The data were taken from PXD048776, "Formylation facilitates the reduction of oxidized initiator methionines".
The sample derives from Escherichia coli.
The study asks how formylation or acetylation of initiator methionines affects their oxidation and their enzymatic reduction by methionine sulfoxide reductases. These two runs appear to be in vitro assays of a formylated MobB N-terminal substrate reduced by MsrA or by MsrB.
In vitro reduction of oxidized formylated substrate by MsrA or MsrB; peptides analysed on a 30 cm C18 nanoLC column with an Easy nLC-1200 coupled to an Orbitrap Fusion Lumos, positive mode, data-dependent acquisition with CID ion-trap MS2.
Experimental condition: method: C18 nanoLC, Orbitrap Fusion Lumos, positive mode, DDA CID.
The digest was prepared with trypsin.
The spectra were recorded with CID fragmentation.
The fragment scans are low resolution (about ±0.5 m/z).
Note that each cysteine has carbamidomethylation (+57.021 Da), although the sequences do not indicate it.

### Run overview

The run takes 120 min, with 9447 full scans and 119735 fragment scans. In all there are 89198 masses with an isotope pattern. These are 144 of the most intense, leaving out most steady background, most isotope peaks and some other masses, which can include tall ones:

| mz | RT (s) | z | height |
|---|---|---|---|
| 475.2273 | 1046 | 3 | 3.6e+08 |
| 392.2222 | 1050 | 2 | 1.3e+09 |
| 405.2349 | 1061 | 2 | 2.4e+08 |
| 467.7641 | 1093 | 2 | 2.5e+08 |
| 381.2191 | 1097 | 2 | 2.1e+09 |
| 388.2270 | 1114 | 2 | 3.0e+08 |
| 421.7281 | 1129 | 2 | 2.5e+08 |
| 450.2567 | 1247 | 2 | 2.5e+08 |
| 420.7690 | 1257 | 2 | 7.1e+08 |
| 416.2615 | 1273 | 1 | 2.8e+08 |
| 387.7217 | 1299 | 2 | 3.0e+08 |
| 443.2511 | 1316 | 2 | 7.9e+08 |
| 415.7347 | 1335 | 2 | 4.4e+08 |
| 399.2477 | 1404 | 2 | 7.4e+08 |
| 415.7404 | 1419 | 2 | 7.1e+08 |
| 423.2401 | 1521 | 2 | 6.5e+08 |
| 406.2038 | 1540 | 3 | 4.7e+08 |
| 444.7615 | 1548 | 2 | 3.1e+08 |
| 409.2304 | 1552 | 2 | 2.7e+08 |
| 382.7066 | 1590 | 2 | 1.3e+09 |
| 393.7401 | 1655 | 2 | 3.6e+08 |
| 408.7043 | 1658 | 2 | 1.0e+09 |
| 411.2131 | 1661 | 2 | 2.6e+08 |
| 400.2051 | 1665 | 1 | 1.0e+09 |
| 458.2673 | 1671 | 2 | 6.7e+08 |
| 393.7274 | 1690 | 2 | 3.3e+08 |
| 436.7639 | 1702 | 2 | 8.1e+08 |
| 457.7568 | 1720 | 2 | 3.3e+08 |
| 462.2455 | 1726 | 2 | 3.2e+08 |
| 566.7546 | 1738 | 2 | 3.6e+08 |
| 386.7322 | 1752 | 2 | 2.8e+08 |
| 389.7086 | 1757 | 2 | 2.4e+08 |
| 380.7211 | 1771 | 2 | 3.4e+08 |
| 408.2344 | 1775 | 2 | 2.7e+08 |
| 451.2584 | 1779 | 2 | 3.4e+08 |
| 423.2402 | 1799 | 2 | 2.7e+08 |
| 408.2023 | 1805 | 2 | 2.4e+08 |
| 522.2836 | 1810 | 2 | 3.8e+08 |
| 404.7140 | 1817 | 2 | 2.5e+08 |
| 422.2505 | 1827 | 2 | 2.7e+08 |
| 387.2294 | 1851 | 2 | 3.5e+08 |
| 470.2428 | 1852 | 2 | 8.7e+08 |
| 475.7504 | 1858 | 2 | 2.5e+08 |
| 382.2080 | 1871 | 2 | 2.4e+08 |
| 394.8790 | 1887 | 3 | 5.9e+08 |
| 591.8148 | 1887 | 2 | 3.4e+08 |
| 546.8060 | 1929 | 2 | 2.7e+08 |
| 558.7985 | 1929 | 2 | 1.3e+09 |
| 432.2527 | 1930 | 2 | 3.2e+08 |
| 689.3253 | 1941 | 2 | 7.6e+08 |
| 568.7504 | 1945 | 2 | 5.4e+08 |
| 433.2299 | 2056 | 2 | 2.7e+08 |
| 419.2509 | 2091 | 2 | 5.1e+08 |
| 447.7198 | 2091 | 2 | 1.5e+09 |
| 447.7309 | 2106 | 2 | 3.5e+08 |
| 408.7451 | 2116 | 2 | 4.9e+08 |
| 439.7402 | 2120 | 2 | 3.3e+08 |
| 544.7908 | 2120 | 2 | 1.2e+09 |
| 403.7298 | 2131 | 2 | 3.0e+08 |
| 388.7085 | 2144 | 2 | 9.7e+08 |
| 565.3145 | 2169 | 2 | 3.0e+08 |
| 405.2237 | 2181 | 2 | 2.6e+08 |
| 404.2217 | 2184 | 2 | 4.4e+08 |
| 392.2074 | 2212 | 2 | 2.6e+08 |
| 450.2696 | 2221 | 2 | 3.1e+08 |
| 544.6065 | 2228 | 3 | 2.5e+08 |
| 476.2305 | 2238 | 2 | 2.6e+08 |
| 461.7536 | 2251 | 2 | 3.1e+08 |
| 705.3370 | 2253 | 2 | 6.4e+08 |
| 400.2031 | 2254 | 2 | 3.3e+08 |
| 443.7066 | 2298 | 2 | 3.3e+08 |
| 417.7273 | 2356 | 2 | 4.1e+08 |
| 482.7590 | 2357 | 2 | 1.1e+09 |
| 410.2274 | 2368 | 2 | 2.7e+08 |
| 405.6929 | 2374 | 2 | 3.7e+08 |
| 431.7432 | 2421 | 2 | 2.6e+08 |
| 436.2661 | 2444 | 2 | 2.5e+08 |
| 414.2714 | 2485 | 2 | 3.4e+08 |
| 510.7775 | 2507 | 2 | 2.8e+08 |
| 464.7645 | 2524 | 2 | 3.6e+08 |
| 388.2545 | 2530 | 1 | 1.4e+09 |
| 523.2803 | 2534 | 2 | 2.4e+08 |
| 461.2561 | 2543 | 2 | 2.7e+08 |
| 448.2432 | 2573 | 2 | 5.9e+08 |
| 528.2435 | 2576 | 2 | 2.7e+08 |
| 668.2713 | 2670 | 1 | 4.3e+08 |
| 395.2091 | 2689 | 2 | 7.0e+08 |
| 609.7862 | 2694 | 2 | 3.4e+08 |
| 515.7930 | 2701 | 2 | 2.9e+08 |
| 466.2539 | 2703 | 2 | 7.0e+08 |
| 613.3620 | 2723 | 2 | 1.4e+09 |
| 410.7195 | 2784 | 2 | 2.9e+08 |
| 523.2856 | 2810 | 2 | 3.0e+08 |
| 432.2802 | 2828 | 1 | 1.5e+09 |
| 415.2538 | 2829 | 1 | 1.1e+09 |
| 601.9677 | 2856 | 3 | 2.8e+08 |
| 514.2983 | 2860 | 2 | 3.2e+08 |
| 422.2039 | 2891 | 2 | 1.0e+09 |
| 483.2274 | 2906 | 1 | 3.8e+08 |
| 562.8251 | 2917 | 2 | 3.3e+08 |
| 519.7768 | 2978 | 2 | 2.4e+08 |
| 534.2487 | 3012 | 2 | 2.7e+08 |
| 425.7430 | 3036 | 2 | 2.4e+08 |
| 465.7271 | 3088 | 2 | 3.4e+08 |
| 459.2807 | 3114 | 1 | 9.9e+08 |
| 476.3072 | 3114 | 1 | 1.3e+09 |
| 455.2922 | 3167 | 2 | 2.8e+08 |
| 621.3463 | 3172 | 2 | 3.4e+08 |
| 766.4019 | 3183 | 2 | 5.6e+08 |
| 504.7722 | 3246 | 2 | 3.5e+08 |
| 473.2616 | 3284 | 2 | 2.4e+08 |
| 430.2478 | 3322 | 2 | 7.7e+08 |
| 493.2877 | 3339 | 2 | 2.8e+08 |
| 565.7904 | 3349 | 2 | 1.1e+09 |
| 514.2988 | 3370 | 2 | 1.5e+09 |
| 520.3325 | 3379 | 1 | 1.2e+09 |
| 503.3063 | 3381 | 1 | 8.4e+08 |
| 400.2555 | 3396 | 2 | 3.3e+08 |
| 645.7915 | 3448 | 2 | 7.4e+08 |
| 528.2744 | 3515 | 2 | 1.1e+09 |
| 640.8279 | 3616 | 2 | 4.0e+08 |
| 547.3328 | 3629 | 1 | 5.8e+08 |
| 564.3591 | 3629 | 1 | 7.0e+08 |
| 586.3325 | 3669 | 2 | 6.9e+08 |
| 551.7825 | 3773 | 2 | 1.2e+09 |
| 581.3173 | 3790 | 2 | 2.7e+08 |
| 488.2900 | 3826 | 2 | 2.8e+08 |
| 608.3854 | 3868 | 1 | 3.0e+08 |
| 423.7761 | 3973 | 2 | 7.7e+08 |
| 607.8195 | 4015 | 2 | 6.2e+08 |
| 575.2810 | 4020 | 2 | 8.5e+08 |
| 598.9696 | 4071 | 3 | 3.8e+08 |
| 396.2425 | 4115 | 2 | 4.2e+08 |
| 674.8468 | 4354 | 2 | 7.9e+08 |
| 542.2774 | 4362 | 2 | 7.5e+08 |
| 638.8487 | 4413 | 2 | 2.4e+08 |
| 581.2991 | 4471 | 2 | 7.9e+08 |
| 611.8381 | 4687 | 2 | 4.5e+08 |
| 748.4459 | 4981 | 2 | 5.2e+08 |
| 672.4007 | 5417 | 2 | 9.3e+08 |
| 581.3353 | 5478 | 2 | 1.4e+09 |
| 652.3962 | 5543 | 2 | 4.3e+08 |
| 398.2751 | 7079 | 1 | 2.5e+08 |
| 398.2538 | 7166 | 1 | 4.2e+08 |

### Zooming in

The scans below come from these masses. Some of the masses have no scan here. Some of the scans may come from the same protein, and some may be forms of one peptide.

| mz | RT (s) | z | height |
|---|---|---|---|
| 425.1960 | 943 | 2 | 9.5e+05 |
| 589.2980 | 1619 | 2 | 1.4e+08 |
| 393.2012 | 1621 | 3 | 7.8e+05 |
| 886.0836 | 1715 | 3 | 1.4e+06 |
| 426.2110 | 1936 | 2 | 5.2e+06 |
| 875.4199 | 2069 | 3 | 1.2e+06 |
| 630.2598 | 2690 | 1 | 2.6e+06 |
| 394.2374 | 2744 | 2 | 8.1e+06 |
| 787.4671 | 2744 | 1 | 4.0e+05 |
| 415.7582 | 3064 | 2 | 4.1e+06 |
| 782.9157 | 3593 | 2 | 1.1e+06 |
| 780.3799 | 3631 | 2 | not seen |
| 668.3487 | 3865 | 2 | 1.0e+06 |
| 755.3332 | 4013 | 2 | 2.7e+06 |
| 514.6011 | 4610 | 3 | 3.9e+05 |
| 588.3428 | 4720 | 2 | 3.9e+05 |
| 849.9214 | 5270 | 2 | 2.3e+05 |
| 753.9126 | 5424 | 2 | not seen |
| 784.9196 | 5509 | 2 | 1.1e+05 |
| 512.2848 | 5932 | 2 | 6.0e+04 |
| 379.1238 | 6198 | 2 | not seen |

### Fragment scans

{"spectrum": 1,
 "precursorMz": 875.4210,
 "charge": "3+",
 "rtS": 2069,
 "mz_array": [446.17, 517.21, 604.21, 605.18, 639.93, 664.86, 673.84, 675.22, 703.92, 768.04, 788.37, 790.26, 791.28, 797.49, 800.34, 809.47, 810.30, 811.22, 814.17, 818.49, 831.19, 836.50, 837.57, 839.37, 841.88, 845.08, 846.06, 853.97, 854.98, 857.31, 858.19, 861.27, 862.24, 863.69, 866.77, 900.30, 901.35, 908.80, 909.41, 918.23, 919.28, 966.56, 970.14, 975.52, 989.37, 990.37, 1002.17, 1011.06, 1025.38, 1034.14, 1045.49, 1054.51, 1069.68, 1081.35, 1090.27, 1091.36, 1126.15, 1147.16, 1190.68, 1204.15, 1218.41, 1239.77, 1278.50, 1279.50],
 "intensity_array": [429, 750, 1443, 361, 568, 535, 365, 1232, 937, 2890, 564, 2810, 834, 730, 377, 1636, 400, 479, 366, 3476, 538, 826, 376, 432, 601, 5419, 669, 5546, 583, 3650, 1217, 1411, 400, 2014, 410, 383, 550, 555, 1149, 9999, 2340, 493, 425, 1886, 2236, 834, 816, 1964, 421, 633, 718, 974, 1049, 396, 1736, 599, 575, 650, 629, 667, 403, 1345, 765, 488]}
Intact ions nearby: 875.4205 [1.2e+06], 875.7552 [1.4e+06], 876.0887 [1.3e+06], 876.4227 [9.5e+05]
Match: LMEIAQQQHAQQQTAGADASANNAK, 0.99
Source protein: Chaperone protein DnaK (dnaK, P0A6Z0)
Labelled peaks: {"y4": 446.17, "y5": 517.21, "y6": 604.21, "y7": 675.22, "y8": 790.26, "y9": 861.27, "y10": 918.23, "y11": 989.37, "y13": 1218.41, "y14++": 673.84, "y17++": 841.88, "y21++": 1069.68, "y22++": 1126.15, "y23++": 1190.68, "b11": 1278.50, "b12++": 703.92, "b13++": 768.04, "b14++": 818.49, "b15++": 853.97, "b18++": 975.52, "b19++": 1011.06, "b20++": 1054.51, "b22++": 1147.16, "b23++": 1204.15, "b24++": 1239.77, "y10-H2O": 900.30, "b14-H2O++": 809.47, "b15-H2O++": 845.08, "b17-NH3++ or b17-H2O++": 909.41, "y12 or b21++": 1090.27, "y6 M+1": 605.18, "y8 M+1": 791.28, "y9 M+1": 862.24, "y10 M+1": 919.28, "y11 M+1": 990.37, "b11 M+1": 1279.50}

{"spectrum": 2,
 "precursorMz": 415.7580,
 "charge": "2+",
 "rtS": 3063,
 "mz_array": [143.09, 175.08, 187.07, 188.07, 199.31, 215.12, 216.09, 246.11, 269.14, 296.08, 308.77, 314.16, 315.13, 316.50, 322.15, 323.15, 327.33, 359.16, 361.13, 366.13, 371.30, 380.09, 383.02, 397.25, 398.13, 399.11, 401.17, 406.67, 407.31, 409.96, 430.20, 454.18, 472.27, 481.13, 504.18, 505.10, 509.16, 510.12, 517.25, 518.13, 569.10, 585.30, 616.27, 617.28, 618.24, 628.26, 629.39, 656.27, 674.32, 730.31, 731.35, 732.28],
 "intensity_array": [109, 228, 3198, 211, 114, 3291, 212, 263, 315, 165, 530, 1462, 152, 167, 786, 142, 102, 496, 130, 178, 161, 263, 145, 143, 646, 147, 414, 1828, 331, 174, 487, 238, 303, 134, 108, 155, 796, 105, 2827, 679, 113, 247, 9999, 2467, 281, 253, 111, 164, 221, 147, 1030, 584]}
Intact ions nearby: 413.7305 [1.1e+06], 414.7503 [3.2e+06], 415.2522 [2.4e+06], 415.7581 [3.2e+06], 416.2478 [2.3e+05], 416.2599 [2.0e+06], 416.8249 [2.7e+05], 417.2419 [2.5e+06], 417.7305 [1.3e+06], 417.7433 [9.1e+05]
Match: TLVSALAR, 0.99
Source protein: Glutamate-pyruvate aminotransferase AlaC (alaC, P77434)
Labelled peaks: {"y1": 175.08, "y2": 246.11, "y3": 359.16, "y4": 430.20, "y5": 517.25, "y6": 616.27, "y6++": 308.77, "b2": 215.12, "b3": 314.16, "b4": 401.17, "b5": 472.27, "b6": 585.30, "b5-H2O": 454.18, "a2": 187.07, "p-H2O++": 406.67, "y5 M+1": 518.13, "y6 M+1": 617.28}

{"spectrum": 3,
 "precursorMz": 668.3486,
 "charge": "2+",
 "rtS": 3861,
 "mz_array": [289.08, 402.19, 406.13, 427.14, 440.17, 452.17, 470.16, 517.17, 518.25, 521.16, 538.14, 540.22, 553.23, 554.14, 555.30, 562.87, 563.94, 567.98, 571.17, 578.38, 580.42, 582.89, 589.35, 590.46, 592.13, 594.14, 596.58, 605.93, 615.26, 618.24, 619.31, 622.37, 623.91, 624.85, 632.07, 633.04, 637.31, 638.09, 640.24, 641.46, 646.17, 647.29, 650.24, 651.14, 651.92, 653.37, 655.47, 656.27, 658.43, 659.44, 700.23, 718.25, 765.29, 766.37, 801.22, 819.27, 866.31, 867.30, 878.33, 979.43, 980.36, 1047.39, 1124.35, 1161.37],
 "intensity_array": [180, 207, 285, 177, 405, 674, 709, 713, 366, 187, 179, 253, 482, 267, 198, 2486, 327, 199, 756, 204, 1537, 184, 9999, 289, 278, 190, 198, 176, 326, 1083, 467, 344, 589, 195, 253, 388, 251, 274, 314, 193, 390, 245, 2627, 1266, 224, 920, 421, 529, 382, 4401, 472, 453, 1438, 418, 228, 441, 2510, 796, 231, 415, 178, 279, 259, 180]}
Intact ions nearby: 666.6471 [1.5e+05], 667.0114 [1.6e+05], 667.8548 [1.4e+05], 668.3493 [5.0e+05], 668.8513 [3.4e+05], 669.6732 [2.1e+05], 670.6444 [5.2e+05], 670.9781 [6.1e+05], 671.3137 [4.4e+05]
Match: ASPTLTFTDINR, 0.99
Source protein: Lipid A 1-diphosphate synthase (lpxT, P76445)
Labelled peaks: {"y2": 289.08, "y3": 402.19, "y4": 517.17, "y5": 618.24, "y6": 765.29, "y7": 866.31, "y8": 979.43, "y10++": 589.35, "b5": 470.16, "b6": 571.17, "b7": 718.25, "b8": 819.27, "b10": 1047.39, "y10-H2O++": 580.42, "b5-H2O": 452.17, "b6-H2O": 553.23, "b7-H2O": 700.23, "p-H2O++": 659.44, "y5 M+1": 619.31, "y6 M+1": 766.37, "y7 M+1": 867.30, "y8 M+1": 980.36}

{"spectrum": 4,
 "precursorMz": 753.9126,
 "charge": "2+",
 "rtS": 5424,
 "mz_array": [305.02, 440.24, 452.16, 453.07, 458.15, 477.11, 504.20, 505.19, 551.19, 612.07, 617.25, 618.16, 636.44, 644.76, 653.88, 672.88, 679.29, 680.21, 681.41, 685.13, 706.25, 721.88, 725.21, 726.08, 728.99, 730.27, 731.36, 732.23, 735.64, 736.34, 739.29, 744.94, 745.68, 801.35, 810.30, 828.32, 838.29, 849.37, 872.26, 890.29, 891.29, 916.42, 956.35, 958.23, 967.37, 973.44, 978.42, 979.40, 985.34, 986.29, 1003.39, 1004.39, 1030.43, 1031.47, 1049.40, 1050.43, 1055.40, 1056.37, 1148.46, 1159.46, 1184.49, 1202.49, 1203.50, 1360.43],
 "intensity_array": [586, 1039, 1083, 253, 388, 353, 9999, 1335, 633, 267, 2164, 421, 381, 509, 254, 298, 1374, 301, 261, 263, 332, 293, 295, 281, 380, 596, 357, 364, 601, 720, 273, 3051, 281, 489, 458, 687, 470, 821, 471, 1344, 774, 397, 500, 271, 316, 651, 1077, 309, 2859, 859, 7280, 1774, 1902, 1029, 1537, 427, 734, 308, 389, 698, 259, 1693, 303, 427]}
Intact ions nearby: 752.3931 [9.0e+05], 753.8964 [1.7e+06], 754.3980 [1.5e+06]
Match: LSSAVAEVAQVFGTK, 0.99
Source protein: Cell division protein FtsX (ftsX, P0AC30)
Labelled peaks: {"y3": 305.02, "y4": 452.16, "y5": 551.19, "y6": 679.29, "y8": 849.37, "y9": 978.42, "y10": 1049.40, "y11": 1148.46, "y13++": 653.88, "b5": 458.15, "b9": 828.32, "b10": 956.35, "b11": 1055.40, "b12": 1202.49, "y7-H2O": 732.23, "b5-H2O": 440.24, "b8-H2O": 739.29, "b9-H2O": 810.30, "b12-H2O": 1184.49, "p-H2O++": 744.94, "y4 M+1": 453.07, "y6 M+1": 680.21, "y9 M+1": 979.40, "y10 M+1": 1050.43, "b11 M+1": 1056.37, "b12 M+1": 1203.50}

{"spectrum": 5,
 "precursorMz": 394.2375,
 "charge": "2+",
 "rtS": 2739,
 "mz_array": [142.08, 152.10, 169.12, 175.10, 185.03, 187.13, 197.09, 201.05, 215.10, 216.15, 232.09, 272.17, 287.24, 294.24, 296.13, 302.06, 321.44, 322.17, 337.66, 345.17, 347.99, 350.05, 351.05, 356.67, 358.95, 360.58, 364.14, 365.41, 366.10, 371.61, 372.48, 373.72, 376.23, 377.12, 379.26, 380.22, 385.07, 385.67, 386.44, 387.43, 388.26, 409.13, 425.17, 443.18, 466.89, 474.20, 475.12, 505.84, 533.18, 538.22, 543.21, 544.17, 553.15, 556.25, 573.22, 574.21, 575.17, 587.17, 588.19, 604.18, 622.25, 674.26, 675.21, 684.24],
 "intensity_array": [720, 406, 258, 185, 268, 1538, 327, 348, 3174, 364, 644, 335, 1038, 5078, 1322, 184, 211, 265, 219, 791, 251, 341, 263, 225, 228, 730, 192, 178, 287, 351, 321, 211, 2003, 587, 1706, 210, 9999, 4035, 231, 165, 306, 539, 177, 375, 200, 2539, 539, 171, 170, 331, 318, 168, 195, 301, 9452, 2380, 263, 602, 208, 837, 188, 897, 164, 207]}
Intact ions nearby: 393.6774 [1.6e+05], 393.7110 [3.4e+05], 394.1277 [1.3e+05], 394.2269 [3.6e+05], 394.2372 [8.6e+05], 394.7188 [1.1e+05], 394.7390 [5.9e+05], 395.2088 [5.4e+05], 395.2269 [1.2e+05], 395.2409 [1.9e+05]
Match: LTVELGR, 0.99
Source protein: Flagellar motor switch protein FliN (fliN, P15070)
Labelled peaks: {"y1": 175.10, "y2": 232.09, "y3": 345.17, "y4": 474.20, "y5": 573.22, "y5++": 287.24, "y6": 674.26, "b2": 215.10, "b4": 443.18, "b2-H2O": 197.09, "b3-H2O": 296.13, "b5-H2O": 538.22, "a2": 187.13, "p-H2O++": 385.07, "y4 M+1": 475.12, "y5 M+1": 574.21, "y6 M+1": 675.21}

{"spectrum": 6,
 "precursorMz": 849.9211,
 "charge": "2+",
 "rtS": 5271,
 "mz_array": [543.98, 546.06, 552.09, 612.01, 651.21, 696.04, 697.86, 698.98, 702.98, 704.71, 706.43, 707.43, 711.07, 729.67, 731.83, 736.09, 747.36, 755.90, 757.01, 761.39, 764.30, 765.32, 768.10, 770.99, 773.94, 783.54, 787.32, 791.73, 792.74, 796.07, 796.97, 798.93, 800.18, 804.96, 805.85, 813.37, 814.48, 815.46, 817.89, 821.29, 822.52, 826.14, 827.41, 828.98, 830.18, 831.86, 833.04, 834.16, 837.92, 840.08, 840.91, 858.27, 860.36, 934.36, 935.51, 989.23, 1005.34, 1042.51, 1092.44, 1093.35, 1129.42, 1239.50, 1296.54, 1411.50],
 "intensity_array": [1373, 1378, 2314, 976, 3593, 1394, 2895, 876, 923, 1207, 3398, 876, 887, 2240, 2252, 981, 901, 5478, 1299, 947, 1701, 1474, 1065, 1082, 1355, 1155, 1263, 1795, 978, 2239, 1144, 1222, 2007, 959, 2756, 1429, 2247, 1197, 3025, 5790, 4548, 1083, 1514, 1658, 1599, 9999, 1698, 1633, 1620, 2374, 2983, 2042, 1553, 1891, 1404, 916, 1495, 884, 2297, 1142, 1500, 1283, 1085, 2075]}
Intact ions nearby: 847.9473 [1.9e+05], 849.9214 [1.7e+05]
Match: TSVN(deam)GFSALGLVEM(ox)TR, 0.98
Source protein: Ribonuclease G (rng, P0A9J2)
Labelled peaks: {"y4": 552.09, "y5": 651.21, "y6": 764.30, "y7": 821.29, "y8": 934.36, "y9": 1005.34, "y10": 1092.44, "y11": 1239.50, "y12": 1296.54, "y13": 1411.50, "y13++": 706.43, "y14++": 755.90, "b9-H2O": 860.36, "b12-H2O": 1129.42, "p-H2O++": 840.91, "y8 M+1": 935.51, "y10 M+1": 1093.35}

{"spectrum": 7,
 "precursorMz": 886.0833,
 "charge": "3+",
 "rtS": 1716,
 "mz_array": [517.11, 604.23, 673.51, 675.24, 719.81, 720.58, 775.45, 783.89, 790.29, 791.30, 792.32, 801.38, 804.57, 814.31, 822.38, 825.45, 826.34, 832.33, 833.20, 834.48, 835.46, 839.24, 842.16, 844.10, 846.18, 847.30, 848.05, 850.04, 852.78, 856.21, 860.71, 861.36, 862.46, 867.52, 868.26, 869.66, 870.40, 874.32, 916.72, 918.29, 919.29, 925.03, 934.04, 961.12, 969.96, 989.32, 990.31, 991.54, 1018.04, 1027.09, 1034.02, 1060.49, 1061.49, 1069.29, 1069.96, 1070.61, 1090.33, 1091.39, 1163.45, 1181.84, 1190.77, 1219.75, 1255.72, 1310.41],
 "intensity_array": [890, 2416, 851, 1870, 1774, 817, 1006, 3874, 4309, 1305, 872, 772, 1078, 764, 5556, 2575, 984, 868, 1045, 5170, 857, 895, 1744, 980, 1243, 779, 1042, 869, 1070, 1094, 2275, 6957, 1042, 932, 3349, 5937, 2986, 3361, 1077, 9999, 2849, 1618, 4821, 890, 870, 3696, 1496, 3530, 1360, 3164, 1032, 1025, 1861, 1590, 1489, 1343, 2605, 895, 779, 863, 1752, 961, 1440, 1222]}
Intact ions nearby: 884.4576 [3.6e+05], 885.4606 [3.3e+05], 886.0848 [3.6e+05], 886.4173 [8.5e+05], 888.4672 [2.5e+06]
Relative to scan 1, this peptide measures about 31.99 Da heavier. Recurring here: that scan's y6, y7, y8, y9, y10, y11, y21++ and y23++. Shifted by that mass, divided by the ion's charge: scan 1's b12++ to 719.81, b13++ to 783.89, b14++ to 834.48, b15++ to 869.66, b18++ to 991.54.
Match: LM(diox)EIAQQQHAQQQTAGADASANNAK, 0.85
Source protein: Chaperone protein DnaK (dnaK, P0A6Z0)
Labelled peaks: {"y5": 517.11, "y6": 604.23, "y7": 675.24, "y8": 790.29, "y9": 861.36, "y10": 918.29, "y11": 989.32, "y12": 1090.33, "y19++": 969.96, "y20++": 1034.02, "y21++": 1069.96, "y23++": 1190.77, "b12++": 719.81, "b13++": 783.89, "b14++": 834.48, "b15++": 869.66, "b17++": 934.04, "b18++": 991.54, "b19++": 1027.09, "b20++": 1070.61, "b22++": 1163.45, "b24++": 1255.72, "b14-H2O++": 825.45, "b17-H2O++": 925.03, "b19-H2O++": 1018.04, "y8 M+1": 791.30, "y9 M+1": 862.46, "y10 M+1": 919.29, "y11 M+1": 990.31, "y12 M+1": 1091.39}

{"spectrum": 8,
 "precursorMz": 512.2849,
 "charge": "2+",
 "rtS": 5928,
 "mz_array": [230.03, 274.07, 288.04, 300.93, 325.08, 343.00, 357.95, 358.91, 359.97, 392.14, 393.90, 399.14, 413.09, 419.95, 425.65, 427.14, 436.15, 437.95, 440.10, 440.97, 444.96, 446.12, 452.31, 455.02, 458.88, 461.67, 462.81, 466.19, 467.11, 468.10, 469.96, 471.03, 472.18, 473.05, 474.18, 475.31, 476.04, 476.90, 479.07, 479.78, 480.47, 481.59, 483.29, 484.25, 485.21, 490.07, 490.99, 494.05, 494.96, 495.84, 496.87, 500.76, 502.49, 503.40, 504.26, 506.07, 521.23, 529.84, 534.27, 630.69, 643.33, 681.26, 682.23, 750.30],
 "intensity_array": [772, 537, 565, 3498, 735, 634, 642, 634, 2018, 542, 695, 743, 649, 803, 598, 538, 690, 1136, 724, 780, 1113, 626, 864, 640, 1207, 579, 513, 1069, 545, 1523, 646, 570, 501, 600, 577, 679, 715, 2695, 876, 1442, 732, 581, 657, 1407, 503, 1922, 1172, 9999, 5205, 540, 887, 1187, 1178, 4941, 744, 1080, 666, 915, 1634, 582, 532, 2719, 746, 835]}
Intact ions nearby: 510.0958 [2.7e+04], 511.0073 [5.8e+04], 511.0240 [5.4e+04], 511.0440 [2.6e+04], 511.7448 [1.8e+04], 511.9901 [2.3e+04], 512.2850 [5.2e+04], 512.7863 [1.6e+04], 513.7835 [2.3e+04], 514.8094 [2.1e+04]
Match: NN(deam)LFFVIR, 0.60; or N(deam)NLFFVIR, 0.35
The doubt is over which residue is modified.
Source protein: Phosphoglycerol transferase I (mdoB, Q8XB59)
Labelled peaks for the leading candidate: {"y2": 288.04, "y4": 534.27, "y5": 681.26, "b2": 230.03, "b3": 343.00, "b4": 490.07, "b3-H2O": 325.08, "b4-NH3": 473.05, "p-H2O++": 503.40, "y5 M+1": 682.23}

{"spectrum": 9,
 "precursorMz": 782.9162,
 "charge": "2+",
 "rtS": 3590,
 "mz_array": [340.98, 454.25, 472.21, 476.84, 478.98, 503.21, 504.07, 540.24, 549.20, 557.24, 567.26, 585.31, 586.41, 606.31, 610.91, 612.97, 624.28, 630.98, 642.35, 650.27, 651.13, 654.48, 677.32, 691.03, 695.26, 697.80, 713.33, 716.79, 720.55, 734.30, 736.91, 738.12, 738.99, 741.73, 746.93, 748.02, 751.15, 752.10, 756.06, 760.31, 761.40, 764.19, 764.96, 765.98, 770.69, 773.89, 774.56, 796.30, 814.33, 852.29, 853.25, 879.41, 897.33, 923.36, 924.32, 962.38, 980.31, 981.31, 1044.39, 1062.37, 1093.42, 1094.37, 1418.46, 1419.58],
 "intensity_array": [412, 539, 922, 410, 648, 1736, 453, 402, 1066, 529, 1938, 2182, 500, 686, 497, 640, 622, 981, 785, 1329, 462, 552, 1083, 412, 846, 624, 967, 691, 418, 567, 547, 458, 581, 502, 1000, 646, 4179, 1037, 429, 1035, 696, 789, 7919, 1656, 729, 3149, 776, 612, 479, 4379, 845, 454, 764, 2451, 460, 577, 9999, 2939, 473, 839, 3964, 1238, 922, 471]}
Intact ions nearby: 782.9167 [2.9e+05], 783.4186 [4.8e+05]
Match: VASTLLGATTM(ox)DQLK, 0.99
Source protein: Protein tas (tas, P0A9T4)
Labelled peaks: {"y4": 503.21, "y5": 650.27, "y6": 751.15, "y7": 852.29, "y8": 923.36, "y9": 980.31, "y10": 1093.42, "y12++": 654.48, "y13++": 697.80, "b5": 472.21, "b6": 585.31, "b7": 642.35, "b8": 713.33, "b9": 814.33, "b11": 1062.37, "y6-NH3": 734.30, "y9-H2O": 962.38, "b5-H2O": 454.25, "b6-H2O": 567.26, "b7-H2O": 624.28, "b8-H2O": 695.26, "b9-H2O": 796.30, "b10-H2O": 897.33, "b11-H2O": 1044.39, "a6": 557.24, "p-H2O++": 773.89, "y4 M+1": 504.07, "b6 M+1": 586.41, "y5 M+1": 651.13, "y6 M+1": 752.10, "y7 M+1": 853.25, "y8 M+1": 924.32, "y9 M+1": 981.31, "y10 M+1": 1094.37}

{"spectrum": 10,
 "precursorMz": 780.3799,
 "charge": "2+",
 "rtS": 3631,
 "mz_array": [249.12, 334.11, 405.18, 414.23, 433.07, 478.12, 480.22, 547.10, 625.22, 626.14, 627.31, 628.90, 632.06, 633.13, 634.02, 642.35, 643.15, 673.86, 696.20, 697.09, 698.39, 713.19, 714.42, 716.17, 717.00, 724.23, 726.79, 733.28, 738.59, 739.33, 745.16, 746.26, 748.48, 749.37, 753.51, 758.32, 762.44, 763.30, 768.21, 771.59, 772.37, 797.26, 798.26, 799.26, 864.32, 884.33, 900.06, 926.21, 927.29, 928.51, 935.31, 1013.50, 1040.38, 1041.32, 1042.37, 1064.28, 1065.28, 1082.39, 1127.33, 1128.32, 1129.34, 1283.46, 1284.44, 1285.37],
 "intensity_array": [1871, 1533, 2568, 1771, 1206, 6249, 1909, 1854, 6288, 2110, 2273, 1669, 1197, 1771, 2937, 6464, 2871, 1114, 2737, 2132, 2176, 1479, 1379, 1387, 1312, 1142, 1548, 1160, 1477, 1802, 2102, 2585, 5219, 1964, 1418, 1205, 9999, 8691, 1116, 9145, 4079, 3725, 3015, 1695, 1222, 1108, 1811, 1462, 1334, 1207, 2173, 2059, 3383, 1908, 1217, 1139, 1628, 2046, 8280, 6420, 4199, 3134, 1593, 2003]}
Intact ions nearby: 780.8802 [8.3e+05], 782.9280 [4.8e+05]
Match: YIGVSNETAFGVM(ox)R, 0.99
Source protein: Protein tas (tas, P0A9T4)
Labelled peaks: {"y4": 478.12, "y5": 625.22, "y6": 696.20, "y7": 797.26, "y8": 926.21, "y9": 1040.38, "y10": 1127.33, "y12": 1283.46, "y12++": 642.35, "b3": 334.11, "b4": 433.07, "b8": 864.32, "b9": 935.31, "b10": 1082.39, "b7-H2O": 745.16, "b7-NH3": 746.26, "b10-H2O": 1064.28, "b10-NH3": 1065.28, "a2": 249.12, "a4": 405.18, "p-H2O++": 771.59, "y5 M+1": 626.14, "y9 M+1": 1041.32, "y10 M+1": 1128.32, "y12 M+1": 1284.44}

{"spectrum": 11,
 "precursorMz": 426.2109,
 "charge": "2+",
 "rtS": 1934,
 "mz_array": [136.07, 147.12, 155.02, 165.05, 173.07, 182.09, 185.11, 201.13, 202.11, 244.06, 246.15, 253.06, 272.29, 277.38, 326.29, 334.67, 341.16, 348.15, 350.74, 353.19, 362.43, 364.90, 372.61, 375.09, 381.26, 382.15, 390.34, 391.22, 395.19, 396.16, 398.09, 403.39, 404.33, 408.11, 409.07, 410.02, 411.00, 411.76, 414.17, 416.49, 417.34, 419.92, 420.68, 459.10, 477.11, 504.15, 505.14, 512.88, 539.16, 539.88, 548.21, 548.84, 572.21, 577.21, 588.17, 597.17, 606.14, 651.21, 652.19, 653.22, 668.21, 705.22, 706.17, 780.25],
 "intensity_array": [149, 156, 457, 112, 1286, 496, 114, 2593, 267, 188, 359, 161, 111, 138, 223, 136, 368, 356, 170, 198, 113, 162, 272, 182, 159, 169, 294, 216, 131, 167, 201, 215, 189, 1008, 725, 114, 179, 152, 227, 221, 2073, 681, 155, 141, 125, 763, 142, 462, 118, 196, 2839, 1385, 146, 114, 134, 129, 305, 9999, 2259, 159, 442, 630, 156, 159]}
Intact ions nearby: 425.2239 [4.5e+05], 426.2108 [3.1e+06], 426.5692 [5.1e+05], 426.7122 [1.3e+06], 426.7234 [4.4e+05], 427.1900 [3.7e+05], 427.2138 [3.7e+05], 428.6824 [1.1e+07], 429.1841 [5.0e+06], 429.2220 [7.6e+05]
Match: AEFEEVK, 0.99
Source protein: Chaperone protein DnaK (dnaK, P0A6Z0)
Labelled peaks: {"y2": 246.15, "y4": 504.15, "y5": 651.21, "y5++": 326.29, "b2": 201.13, "b3": 348.15, "b5": 606.14, "b6": 705.22, "a2": 173.07, "p-H2O++": 417.34, "y4 M+1": 505.14, "y5 M+1": 652.19, "b6 M+1": 706.17}

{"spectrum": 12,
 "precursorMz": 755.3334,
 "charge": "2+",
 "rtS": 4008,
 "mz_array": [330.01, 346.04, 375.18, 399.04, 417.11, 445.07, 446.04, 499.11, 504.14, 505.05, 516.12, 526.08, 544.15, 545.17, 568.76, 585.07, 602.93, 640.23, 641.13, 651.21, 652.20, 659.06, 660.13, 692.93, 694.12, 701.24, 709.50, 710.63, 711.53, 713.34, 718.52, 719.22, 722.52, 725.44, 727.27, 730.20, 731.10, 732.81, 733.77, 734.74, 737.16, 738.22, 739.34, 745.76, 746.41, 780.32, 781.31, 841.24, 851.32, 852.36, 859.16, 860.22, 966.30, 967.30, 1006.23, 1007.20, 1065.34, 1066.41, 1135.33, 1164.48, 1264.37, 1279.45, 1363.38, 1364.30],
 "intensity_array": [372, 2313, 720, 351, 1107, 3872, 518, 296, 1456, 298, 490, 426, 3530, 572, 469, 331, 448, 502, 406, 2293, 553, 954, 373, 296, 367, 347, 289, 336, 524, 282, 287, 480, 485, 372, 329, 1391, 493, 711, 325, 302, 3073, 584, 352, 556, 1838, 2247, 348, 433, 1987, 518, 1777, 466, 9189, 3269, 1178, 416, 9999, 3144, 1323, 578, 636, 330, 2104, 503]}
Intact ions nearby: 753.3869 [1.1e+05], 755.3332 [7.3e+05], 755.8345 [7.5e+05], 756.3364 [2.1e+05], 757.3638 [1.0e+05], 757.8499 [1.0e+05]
Against scan 11, this peptide measures about 658.25 Da heavier. Shared peaks include that scan's y4 and y5. Shifted by that mass: scan 11's b2 to 859.16 (b8 here), b3 to 1006.23 (b9 here), b5 to 1264.37 (b11 here), b6 to 1363.38 (b12 here).
Match: DDDVVDAEFEEVK, 0.99
Source protein: Chaperone protein DnaK (dnaK, P0A6Z0)
Labelled peaks: {"y3": 375.18, "y4": 504.14, "y5": 651.21, "y6": 780.32, "y7": 851.32, "y8": 966.30, "y9": 1065.34, "y10": 1164.48, "y11": 1279.45, "y11++": 640.23, "b3": 346.04, "b4": 445.07, "b5": 544.15, "b6": 659.06, "b7": 730.20, "b8": 859.16, "b9": 1006.23, "b10": 1135.33, "b11": 1264.37, "b12": 1363.38, "b5-H2O": 526.08, "b8-H2O": 841.24, "a5": 516.12, "a4 or y7-H2O++": 417.11, "p-H2O++": 746.41, "b4 M+1": 446.04, "y4 M+1": 505.05, "b5 M+1": 545.17, "y5 M+1": 652.20, "b6 M+1": 660.13, "b7 M+1": 731.10, "y6 M+1": 781.31, "y7 M+1": 852.36, "b8 M+1": 860.22, "y8 M+1": 967.30, "b9 M+1": 1007.20, "y9 M+1": 1066.41, "b12 M+1": 1364.30}

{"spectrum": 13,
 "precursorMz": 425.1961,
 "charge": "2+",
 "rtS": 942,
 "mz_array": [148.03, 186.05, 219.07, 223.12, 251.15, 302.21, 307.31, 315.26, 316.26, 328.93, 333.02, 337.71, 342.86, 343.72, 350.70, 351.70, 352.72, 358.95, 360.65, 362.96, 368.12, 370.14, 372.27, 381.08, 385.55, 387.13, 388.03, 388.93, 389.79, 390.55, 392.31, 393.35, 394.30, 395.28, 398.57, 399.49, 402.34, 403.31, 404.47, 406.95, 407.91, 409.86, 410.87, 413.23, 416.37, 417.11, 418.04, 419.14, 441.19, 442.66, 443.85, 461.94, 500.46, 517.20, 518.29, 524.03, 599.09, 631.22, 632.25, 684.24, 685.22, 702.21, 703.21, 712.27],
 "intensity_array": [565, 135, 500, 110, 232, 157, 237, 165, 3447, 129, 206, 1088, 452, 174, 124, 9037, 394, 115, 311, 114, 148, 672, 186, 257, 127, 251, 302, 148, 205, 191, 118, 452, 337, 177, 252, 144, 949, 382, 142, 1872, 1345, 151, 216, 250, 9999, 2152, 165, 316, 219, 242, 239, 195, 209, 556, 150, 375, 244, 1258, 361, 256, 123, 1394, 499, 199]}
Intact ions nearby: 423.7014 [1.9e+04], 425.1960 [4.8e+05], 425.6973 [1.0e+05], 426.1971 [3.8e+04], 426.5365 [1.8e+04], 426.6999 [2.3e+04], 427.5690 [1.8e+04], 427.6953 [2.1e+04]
Match: HIHENAE, 0.99
Source protein: Glutamate-pyruvate aminotransferase AlaC (alaC, P77434)
Labelled peaks: {"y1": 148.03, "y2": 219.07, "y3": 333.02, "b2": 251.15, "b4": 517.20, "b5": 631.22, "b5++": 316.26, "b6": 702.21, "b6++": 351.70, "b3-H2O": 370.14, "b6-H2O": 684.24, "p-H2O++": 416.37, "p-NH3++": 417.11, "b4 M+1": 518.29, "b5 M+1": 632.25, "b6 M+1": 703.21}

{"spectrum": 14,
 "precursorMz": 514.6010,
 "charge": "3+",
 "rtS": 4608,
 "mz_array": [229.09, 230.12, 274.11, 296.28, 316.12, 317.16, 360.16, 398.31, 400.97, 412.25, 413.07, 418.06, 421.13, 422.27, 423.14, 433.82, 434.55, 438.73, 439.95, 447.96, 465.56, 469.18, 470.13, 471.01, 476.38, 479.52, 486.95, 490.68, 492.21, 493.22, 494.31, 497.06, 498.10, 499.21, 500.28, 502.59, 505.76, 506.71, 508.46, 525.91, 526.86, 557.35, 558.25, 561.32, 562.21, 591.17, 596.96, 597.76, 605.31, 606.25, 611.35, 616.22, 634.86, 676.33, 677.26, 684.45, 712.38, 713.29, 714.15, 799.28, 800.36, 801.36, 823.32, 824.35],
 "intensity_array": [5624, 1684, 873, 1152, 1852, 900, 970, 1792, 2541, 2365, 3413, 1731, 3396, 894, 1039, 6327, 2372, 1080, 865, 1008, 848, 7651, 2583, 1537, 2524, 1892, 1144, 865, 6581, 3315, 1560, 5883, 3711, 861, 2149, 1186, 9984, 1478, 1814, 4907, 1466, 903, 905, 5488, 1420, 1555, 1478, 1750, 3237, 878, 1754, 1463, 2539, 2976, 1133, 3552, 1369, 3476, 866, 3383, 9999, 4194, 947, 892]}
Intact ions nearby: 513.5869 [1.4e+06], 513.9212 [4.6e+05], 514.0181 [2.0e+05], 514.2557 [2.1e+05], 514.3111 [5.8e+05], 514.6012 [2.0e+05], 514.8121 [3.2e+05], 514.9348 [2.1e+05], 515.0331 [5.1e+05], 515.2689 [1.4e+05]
Match: HGLDPAQM(ox)ALAFVR, 0.99
Source protein: Protein tas (tas, P0A9T4)
Labelled peaks: {"y2": 274.11, "y3": 421.13, "y4": 492.21, "y5": 605.31, "y6": 676.33, "y7": 823.32, "y7++": 412.25, "y8++": 476.38, "b4": 423.14, "b6": 591.17, "b6++": 296.28, "b7++": 360.16, "b8++": 433.82, "b9++": 469.18, "b10++": 525.91, "b11++": 561.32, "b12++": 634.86, "b13++": 684.45, "y3 M+1": 422.27, "y5 M+1": 606.25, "y6 M+1": 677.26}

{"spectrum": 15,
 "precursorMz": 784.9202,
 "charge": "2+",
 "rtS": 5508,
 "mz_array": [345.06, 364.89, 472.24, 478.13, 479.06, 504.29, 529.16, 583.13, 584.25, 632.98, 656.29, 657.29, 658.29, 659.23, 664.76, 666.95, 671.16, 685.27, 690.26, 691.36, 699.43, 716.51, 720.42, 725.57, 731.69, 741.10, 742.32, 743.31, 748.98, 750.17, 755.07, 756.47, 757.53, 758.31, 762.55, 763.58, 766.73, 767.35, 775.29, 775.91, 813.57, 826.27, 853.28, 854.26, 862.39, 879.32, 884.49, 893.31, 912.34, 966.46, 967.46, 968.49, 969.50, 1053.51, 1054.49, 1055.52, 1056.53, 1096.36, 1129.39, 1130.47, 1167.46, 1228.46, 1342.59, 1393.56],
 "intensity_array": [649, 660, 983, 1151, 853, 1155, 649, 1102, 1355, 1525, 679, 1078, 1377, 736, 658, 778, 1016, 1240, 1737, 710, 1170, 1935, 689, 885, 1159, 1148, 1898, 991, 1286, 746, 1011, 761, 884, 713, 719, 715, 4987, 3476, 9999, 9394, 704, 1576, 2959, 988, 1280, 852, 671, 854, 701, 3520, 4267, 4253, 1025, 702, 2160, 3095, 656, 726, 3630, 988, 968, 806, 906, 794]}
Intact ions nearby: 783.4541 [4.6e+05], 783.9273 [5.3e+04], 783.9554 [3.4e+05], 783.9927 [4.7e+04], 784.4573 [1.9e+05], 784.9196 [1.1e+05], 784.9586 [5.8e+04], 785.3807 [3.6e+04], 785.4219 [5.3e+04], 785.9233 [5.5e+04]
Match: LNLVYIYGESLER, 0.99
Source protein: Phosphoglycerol transferase I (mdoB, Q8XB59)
Labelled peaks: {"y4": 504.29, "y6": 690.26, "y7": 853.28, "y8": 966.46, "y9": 1129.39, "y10": 1228.46, "b6": 716.51, "b7": 879.32, "b6-NH3": 699.43, "b7-NH3": 862.39, "p-H2O++": 775.91, "y6 M+1": 691.36, "y7 M+1": 854.26, "y9 M+1": 1130.47}

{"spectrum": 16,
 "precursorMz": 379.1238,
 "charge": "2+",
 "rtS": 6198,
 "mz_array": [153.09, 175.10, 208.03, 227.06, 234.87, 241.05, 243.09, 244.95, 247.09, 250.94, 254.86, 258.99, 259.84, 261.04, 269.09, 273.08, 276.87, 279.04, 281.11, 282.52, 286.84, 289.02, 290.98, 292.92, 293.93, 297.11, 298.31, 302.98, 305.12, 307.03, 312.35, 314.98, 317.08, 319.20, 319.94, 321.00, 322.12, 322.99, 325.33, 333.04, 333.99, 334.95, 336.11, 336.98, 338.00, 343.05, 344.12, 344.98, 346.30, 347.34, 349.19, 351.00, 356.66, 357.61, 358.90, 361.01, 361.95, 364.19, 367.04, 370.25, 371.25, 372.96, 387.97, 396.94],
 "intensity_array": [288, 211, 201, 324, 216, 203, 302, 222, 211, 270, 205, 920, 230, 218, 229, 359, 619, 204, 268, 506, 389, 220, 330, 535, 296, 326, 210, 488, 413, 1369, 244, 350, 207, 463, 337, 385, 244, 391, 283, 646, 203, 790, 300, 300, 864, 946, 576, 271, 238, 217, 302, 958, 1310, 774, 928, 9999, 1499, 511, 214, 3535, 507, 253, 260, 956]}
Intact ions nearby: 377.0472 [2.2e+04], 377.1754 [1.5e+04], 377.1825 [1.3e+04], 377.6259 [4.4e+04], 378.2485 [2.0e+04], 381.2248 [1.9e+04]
Match: none found

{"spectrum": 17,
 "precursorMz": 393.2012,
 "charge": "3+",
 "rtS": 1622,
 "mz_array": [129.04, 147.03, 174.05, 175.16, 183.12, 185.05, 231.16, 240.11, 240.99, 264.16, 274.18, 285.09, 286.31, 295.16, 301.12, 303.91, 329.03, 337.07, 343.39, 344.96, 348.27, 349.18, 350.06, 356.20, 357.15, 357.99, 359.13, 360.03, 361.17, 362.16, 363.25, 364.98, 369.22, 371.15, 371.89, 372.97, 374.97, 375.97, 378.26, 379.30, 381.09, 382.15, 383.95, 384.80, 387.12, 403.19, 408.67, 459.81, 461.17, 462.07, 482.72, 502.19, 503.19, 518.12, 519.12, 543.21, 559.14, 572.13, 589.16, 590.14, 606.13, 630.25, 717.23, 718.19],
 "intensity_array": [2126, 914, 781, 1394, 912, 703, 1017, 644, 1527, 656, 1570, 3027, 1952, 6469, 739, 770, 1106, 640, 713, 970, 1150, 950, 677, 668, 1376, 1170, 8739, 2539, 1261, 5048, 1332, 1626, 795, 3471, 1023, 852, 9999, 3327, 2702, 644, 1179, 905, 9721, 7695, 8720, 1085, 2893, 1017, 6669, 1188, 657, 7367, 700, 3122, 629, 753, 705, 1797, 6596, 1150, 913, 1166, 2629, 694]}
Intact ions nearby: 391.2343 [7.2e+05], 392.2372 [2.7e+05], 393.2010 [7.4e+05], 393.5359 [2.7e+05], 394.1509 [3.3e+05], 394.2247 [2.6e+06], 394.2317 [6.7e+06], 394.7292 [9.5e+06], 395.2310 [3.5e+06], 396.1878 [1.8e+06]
Match: M(ox)QELAQVSQK, 0.99
Source protein: Chaperone protein DnaK (dnaK, P0A6Z0)
Labelled peaks: {"y1": 147.03, "y3": 362.16, "y4": 461.17, "y4++": 231.16, "b4": 518.12, "b6": 717.23, "b6++": 359.13, "b7++": 408.67, "y1-H2O": 129.04, "b5++ or y5++": 295.16, "b5 or y5": 589.16, "y3 M+1": 363.25, "y4 M+1": 462.07, "b4 M+1": 519.12, "b6 M+1": 718.19}

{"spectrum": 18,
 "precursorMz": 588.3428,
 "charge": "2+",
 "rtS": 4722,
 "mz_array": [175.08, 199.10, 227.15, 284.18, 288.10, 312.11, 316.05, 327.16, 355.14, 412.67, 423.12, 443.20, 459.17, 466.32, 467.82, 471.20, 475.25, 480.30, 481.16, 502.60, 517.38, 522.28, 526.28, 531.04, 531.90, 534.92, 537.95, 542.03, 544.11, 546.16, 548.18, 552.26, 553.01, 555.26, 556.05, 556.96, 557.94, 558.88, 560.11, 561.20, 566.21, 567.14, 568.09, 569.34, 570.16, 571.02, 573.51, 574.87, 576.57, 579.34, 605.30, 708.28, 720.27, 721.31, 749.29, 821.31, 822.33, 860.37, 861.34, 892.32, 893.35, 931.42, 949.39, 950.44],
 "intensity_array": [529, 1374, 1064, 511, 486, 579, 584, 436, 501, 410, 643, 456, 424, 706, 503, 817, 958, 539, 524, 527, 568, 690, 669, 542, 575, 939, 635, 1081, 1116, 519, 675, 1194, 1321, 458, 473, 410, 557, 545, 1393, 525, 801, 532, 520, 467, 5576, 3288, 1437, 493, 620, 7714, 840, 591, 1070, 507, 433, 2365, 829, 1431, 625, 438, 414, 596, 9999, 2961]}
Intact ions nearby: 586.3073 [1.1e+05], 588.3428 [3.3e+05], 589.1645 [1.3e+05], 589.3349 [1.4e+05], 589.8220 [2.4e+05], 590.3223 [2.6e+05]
Match: LIGATDGFILR, 0.99
Source protein: Cell division protein FtsX (ftsX, P0AC30)
Labelled peaks: {"y1": 175.08, "y2": 288.10, "y4": 548.18, "y5": 605.30, "y6": 720.27, "y7": 821.31, "y8": 892.32, "y9": 949.39, "y9++": 475.25, "b2": 227.15, "b3": 284.18, "b4": 355.14, "y9-H2O": 931.42, "a2": 199.10, "a4": 327.16, "a9": 860.37, "p-H2O++": 579.34, "y6 M+1": 721.31, "y7 M+1": 822.33, "y9 M+1": 950.44}

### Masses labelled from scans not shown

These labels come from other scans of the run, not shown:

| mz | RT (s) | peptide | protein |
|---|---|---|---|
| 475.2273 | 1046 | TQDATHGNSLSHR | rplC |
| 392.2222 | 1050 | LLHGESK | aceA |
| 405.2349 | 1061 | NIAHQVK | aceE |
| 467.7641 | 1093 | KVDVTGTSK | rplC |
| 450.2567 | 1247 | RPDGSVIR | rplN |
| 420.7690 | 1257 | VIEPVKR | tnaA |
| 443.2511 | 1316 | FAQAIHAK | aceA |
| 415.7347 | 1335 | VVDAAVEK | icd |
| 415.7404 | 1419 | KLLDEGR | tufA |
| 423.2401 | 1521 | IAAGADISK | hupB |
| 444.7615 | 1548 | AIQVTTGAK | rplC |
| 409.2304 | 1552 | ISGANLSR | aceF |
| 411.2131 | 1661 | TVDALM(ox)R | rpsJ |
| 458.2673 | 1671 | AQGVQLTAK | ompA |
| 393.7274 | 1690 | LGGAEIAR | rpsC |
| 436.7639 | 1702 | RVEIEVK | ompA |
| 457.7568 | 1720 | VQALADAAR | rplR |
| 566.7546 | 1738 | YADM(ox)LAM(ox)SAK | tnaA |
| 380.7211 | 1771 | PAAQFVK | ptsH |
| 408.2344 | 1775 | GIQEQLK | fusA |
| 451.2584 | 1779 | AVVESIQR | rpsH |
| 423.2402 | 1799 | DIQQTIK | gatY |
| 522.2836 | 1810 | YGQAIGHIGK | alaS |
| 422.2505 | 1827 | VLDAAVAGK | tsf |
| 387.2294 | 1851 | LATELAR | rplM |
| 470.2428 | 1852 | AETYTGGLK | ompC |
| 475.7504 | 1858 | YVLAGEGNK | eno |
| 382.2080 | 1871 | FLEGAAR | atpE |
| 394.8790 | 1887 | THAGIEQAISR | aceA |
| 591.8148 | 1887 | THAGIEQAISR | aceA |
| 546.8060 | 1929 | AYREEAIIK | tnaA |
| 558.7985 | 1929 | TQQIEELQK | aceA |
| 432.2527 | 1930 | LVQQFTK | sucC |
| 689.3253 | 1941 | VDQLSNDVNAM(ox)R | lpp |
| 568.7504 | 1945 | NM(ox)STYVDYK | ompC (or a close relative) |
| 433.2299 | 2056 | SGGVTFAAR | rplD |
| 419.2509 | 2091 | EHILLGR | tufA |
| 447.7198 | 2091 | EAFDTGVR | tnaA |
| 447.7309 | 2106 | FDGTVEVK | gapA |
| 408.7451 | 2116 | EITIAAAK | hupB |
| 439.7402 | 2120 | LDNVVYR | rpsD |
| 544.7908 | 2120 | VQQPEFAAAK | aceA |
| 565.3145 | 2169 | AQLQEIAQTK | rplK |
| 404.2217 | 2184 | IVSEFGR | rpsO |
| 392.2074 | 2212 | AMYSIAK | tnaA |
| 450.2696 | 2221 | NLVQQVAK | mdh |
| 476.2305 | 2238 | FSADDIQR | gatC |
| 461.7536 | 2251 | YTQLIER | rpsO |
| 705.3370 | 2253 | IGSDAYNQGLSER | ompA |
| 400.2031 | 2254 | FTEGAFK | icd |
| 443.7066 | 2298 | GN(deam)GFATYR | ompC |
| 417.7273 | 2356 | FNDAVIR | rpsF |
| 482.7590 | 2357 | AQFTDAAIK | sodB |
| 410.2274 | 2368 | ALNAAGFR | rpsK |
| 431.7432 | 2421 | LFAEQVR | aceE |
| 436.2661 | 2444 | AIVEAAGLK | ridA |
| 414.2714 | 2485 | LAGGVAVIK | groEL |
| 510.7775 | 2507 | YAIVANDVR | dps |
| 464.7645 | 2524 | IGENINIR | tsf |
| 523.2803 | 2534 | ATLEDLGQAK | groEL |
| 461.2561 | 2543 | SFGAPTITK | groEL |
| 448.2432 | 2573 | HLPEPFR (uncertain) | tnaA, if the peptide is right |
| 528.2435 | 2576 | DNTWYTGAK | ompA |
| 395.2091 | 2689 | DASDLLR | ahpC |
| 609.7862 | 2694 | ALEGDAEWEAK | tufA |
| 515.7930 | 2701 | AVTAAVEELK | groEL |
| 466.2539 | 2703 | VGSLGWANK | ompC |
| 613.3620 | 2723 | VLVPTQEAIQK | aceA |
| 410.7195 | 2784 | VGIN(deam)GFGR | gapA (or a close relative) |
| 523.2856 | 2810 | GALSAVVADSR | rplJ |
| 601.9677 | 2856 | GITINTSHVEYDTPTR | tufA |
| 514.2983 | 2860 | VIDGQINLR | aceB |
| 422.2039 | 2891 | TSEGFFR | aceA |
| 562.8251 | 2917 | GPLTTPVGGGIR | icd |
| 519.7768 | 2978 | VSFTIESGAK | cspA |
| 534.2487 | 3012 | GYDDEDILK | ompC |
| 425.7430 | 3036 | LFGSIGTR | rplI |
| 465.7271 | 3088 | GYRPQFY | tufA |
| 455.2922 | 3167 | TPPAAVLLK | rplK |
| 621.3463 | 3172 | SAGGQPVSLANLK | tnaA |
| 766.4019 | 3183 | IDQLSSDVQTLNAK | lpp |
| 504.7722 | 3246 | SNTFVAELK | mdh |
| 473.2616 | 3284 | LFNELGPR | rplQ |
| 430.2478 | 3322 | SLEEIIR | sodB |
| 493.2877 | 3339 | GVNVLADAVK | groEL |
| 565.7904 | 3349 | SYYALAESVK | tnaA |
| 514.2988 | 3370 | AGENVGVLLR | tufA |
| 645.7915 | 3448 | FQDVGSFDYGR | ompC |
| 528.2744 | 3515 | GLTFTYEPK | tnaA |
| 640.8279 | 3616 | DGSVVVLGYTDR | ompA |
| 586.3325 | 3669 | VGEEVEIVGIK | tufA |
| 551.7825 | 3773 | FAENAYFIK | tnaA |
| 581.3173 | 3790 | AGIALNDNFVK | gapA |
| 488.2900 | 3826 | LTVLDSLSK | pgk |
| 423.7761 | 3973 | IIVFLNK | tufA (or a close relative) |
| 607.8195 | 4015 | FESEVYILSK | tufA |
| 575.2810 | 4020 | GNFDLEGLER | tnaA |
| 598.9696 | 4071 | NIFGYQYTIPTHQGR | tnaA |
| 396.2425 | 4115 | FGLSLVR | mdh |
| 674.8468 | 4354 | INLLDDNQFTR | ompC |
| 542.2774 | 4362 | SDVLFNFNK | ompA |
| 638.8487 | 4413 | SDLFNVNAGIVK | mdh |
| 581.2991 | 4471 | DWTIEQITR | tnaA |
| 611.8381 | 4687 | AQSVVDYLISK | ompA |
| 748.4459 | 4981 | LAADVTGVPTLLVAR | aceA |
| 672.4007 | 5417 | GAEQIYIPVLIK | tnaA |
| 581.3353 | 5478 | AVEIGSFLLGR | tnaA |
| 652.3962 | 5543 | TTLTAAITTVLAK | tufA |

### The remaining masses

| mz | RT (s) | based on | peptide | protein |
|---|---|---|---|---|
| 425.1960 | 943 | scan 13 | HIHENAE | alaC |
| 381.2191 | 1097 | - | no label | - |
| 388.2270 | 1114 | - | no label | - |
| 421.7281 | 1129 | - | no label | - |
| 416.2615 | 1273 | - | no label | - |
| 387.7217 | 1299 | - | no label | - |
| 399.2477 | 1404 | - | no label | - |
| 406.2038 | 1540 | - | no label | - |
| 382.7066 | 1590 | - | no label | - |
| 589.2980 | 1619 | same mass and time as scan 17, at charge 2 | M(ox)QELAQVSQK | dnaK |
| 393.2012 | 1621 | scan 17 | M(ox)QELAQVSQK | dnaK |
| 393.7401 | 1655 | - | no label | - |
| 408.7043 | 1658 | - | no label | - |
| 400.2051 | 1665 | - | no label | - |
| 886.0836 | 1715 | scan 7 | LM(diox)EIAQQQHAQQQTAGADASANNAK | dnaK |
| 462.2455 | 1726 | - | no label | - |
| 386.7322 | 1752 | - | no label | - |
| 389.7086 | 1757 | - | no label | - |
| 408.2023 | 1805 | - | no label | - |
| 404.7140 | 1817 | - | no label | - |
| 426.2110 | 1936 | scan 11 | AEFEEVK | dnaK |
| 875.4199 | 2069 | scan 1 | LMEIAQQQHAQQQTAGADASANNAK | dnaK |
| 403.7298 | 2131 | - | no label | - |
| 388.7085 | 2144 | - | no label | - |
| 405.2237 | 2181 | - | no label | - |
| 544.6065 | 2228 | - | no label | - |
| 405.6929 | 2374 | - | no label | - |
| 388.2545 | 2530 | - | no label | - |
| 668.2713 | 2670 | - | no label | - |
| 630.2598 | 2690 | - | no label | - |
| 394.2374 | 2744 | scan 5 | LTVELGR | fliN |
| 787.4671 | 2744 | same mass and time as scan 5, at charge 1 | LTVELGR | fliN |
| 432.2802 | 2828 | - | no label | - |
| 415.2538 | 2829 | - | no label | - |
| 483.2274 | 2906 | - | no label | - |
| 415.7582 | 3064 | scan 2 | TLVSALAR | alaC |
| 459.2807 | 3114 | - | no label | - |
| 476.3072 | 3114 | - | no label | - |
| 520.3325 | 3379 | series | likely a PEG-type polymer or detergent, one of a series with steps of C2H4O | - |
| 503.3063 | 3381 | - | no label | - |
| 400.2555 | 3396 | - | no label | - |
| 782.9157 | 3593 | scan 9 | VASTLLGATTM(ox)DQLK | tas |
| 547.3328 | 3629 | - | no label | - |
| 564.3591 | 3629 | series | likely a PEG-type polymer or detergent, one of a series with steps of C2H4O | - |
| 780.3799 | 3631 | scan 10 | YIGVSNETAFGVM(ox)R | tas |
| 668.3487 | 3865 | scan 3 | ASPTLTFTDINR | lpxT |
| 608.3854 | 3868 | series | likely a PEG-type polymer or detergent, one of a series with steps of C2H4O | - |
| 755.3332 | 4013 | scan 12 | DDDVVDAEFEEVK | dnaK |
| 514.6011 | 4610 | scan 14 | HGLDPAQM(ox)ALAFVR | tas |
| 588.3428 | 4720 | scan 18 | LIGATDGFILR | ftsX |
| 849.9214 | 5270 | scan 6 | TSVN(deam)GFSALGLVEM(ox)TR | rng |
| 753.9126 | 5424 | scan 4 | LSSAVAEVAQVFGTK | ftsX |
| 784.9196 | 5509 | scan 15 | LNLVYIYGESLER | mdoB |
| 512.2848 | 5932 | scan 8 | NN(deam)LFFVIR (site uncertain) | mdoB |
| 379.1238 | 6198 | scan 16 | no label | - |
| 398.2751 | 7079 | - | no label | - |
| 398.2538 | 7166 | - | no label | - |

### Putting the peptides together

- Scans 1, 7, 11, 12 and 17: 4 peptides of Chaperone protein DnaK (dnaK, P0A6Z0). These scans cover residues 588-635 of its 638 residues.
- Scans 2 and 13: 2 peptides of Glutamate-pyruvate aminotransferase AlaC (alaC, P77434). These scans cover residues 261-268 and 406-412 of its 412 residues.
- Scans 4 and 18: 2 peptides of Cell division protein FtsX (ftsX, P0AC30). These scans cover residues 260-270 and 298-312 of its 352 residues.
- Scans 8 and 15: 2 peptides of Phosphoglycerol transferase I (mdoB, Q8XB59). These scans cover residues 162-174 and 412-419 of its 763 residues.
- Scans 9, 10 and 14: 3 peptides of Protein tas (tas, P0A9T4). These scans cover residues 175-188, 284-297 and 302-316 of its 346 residues.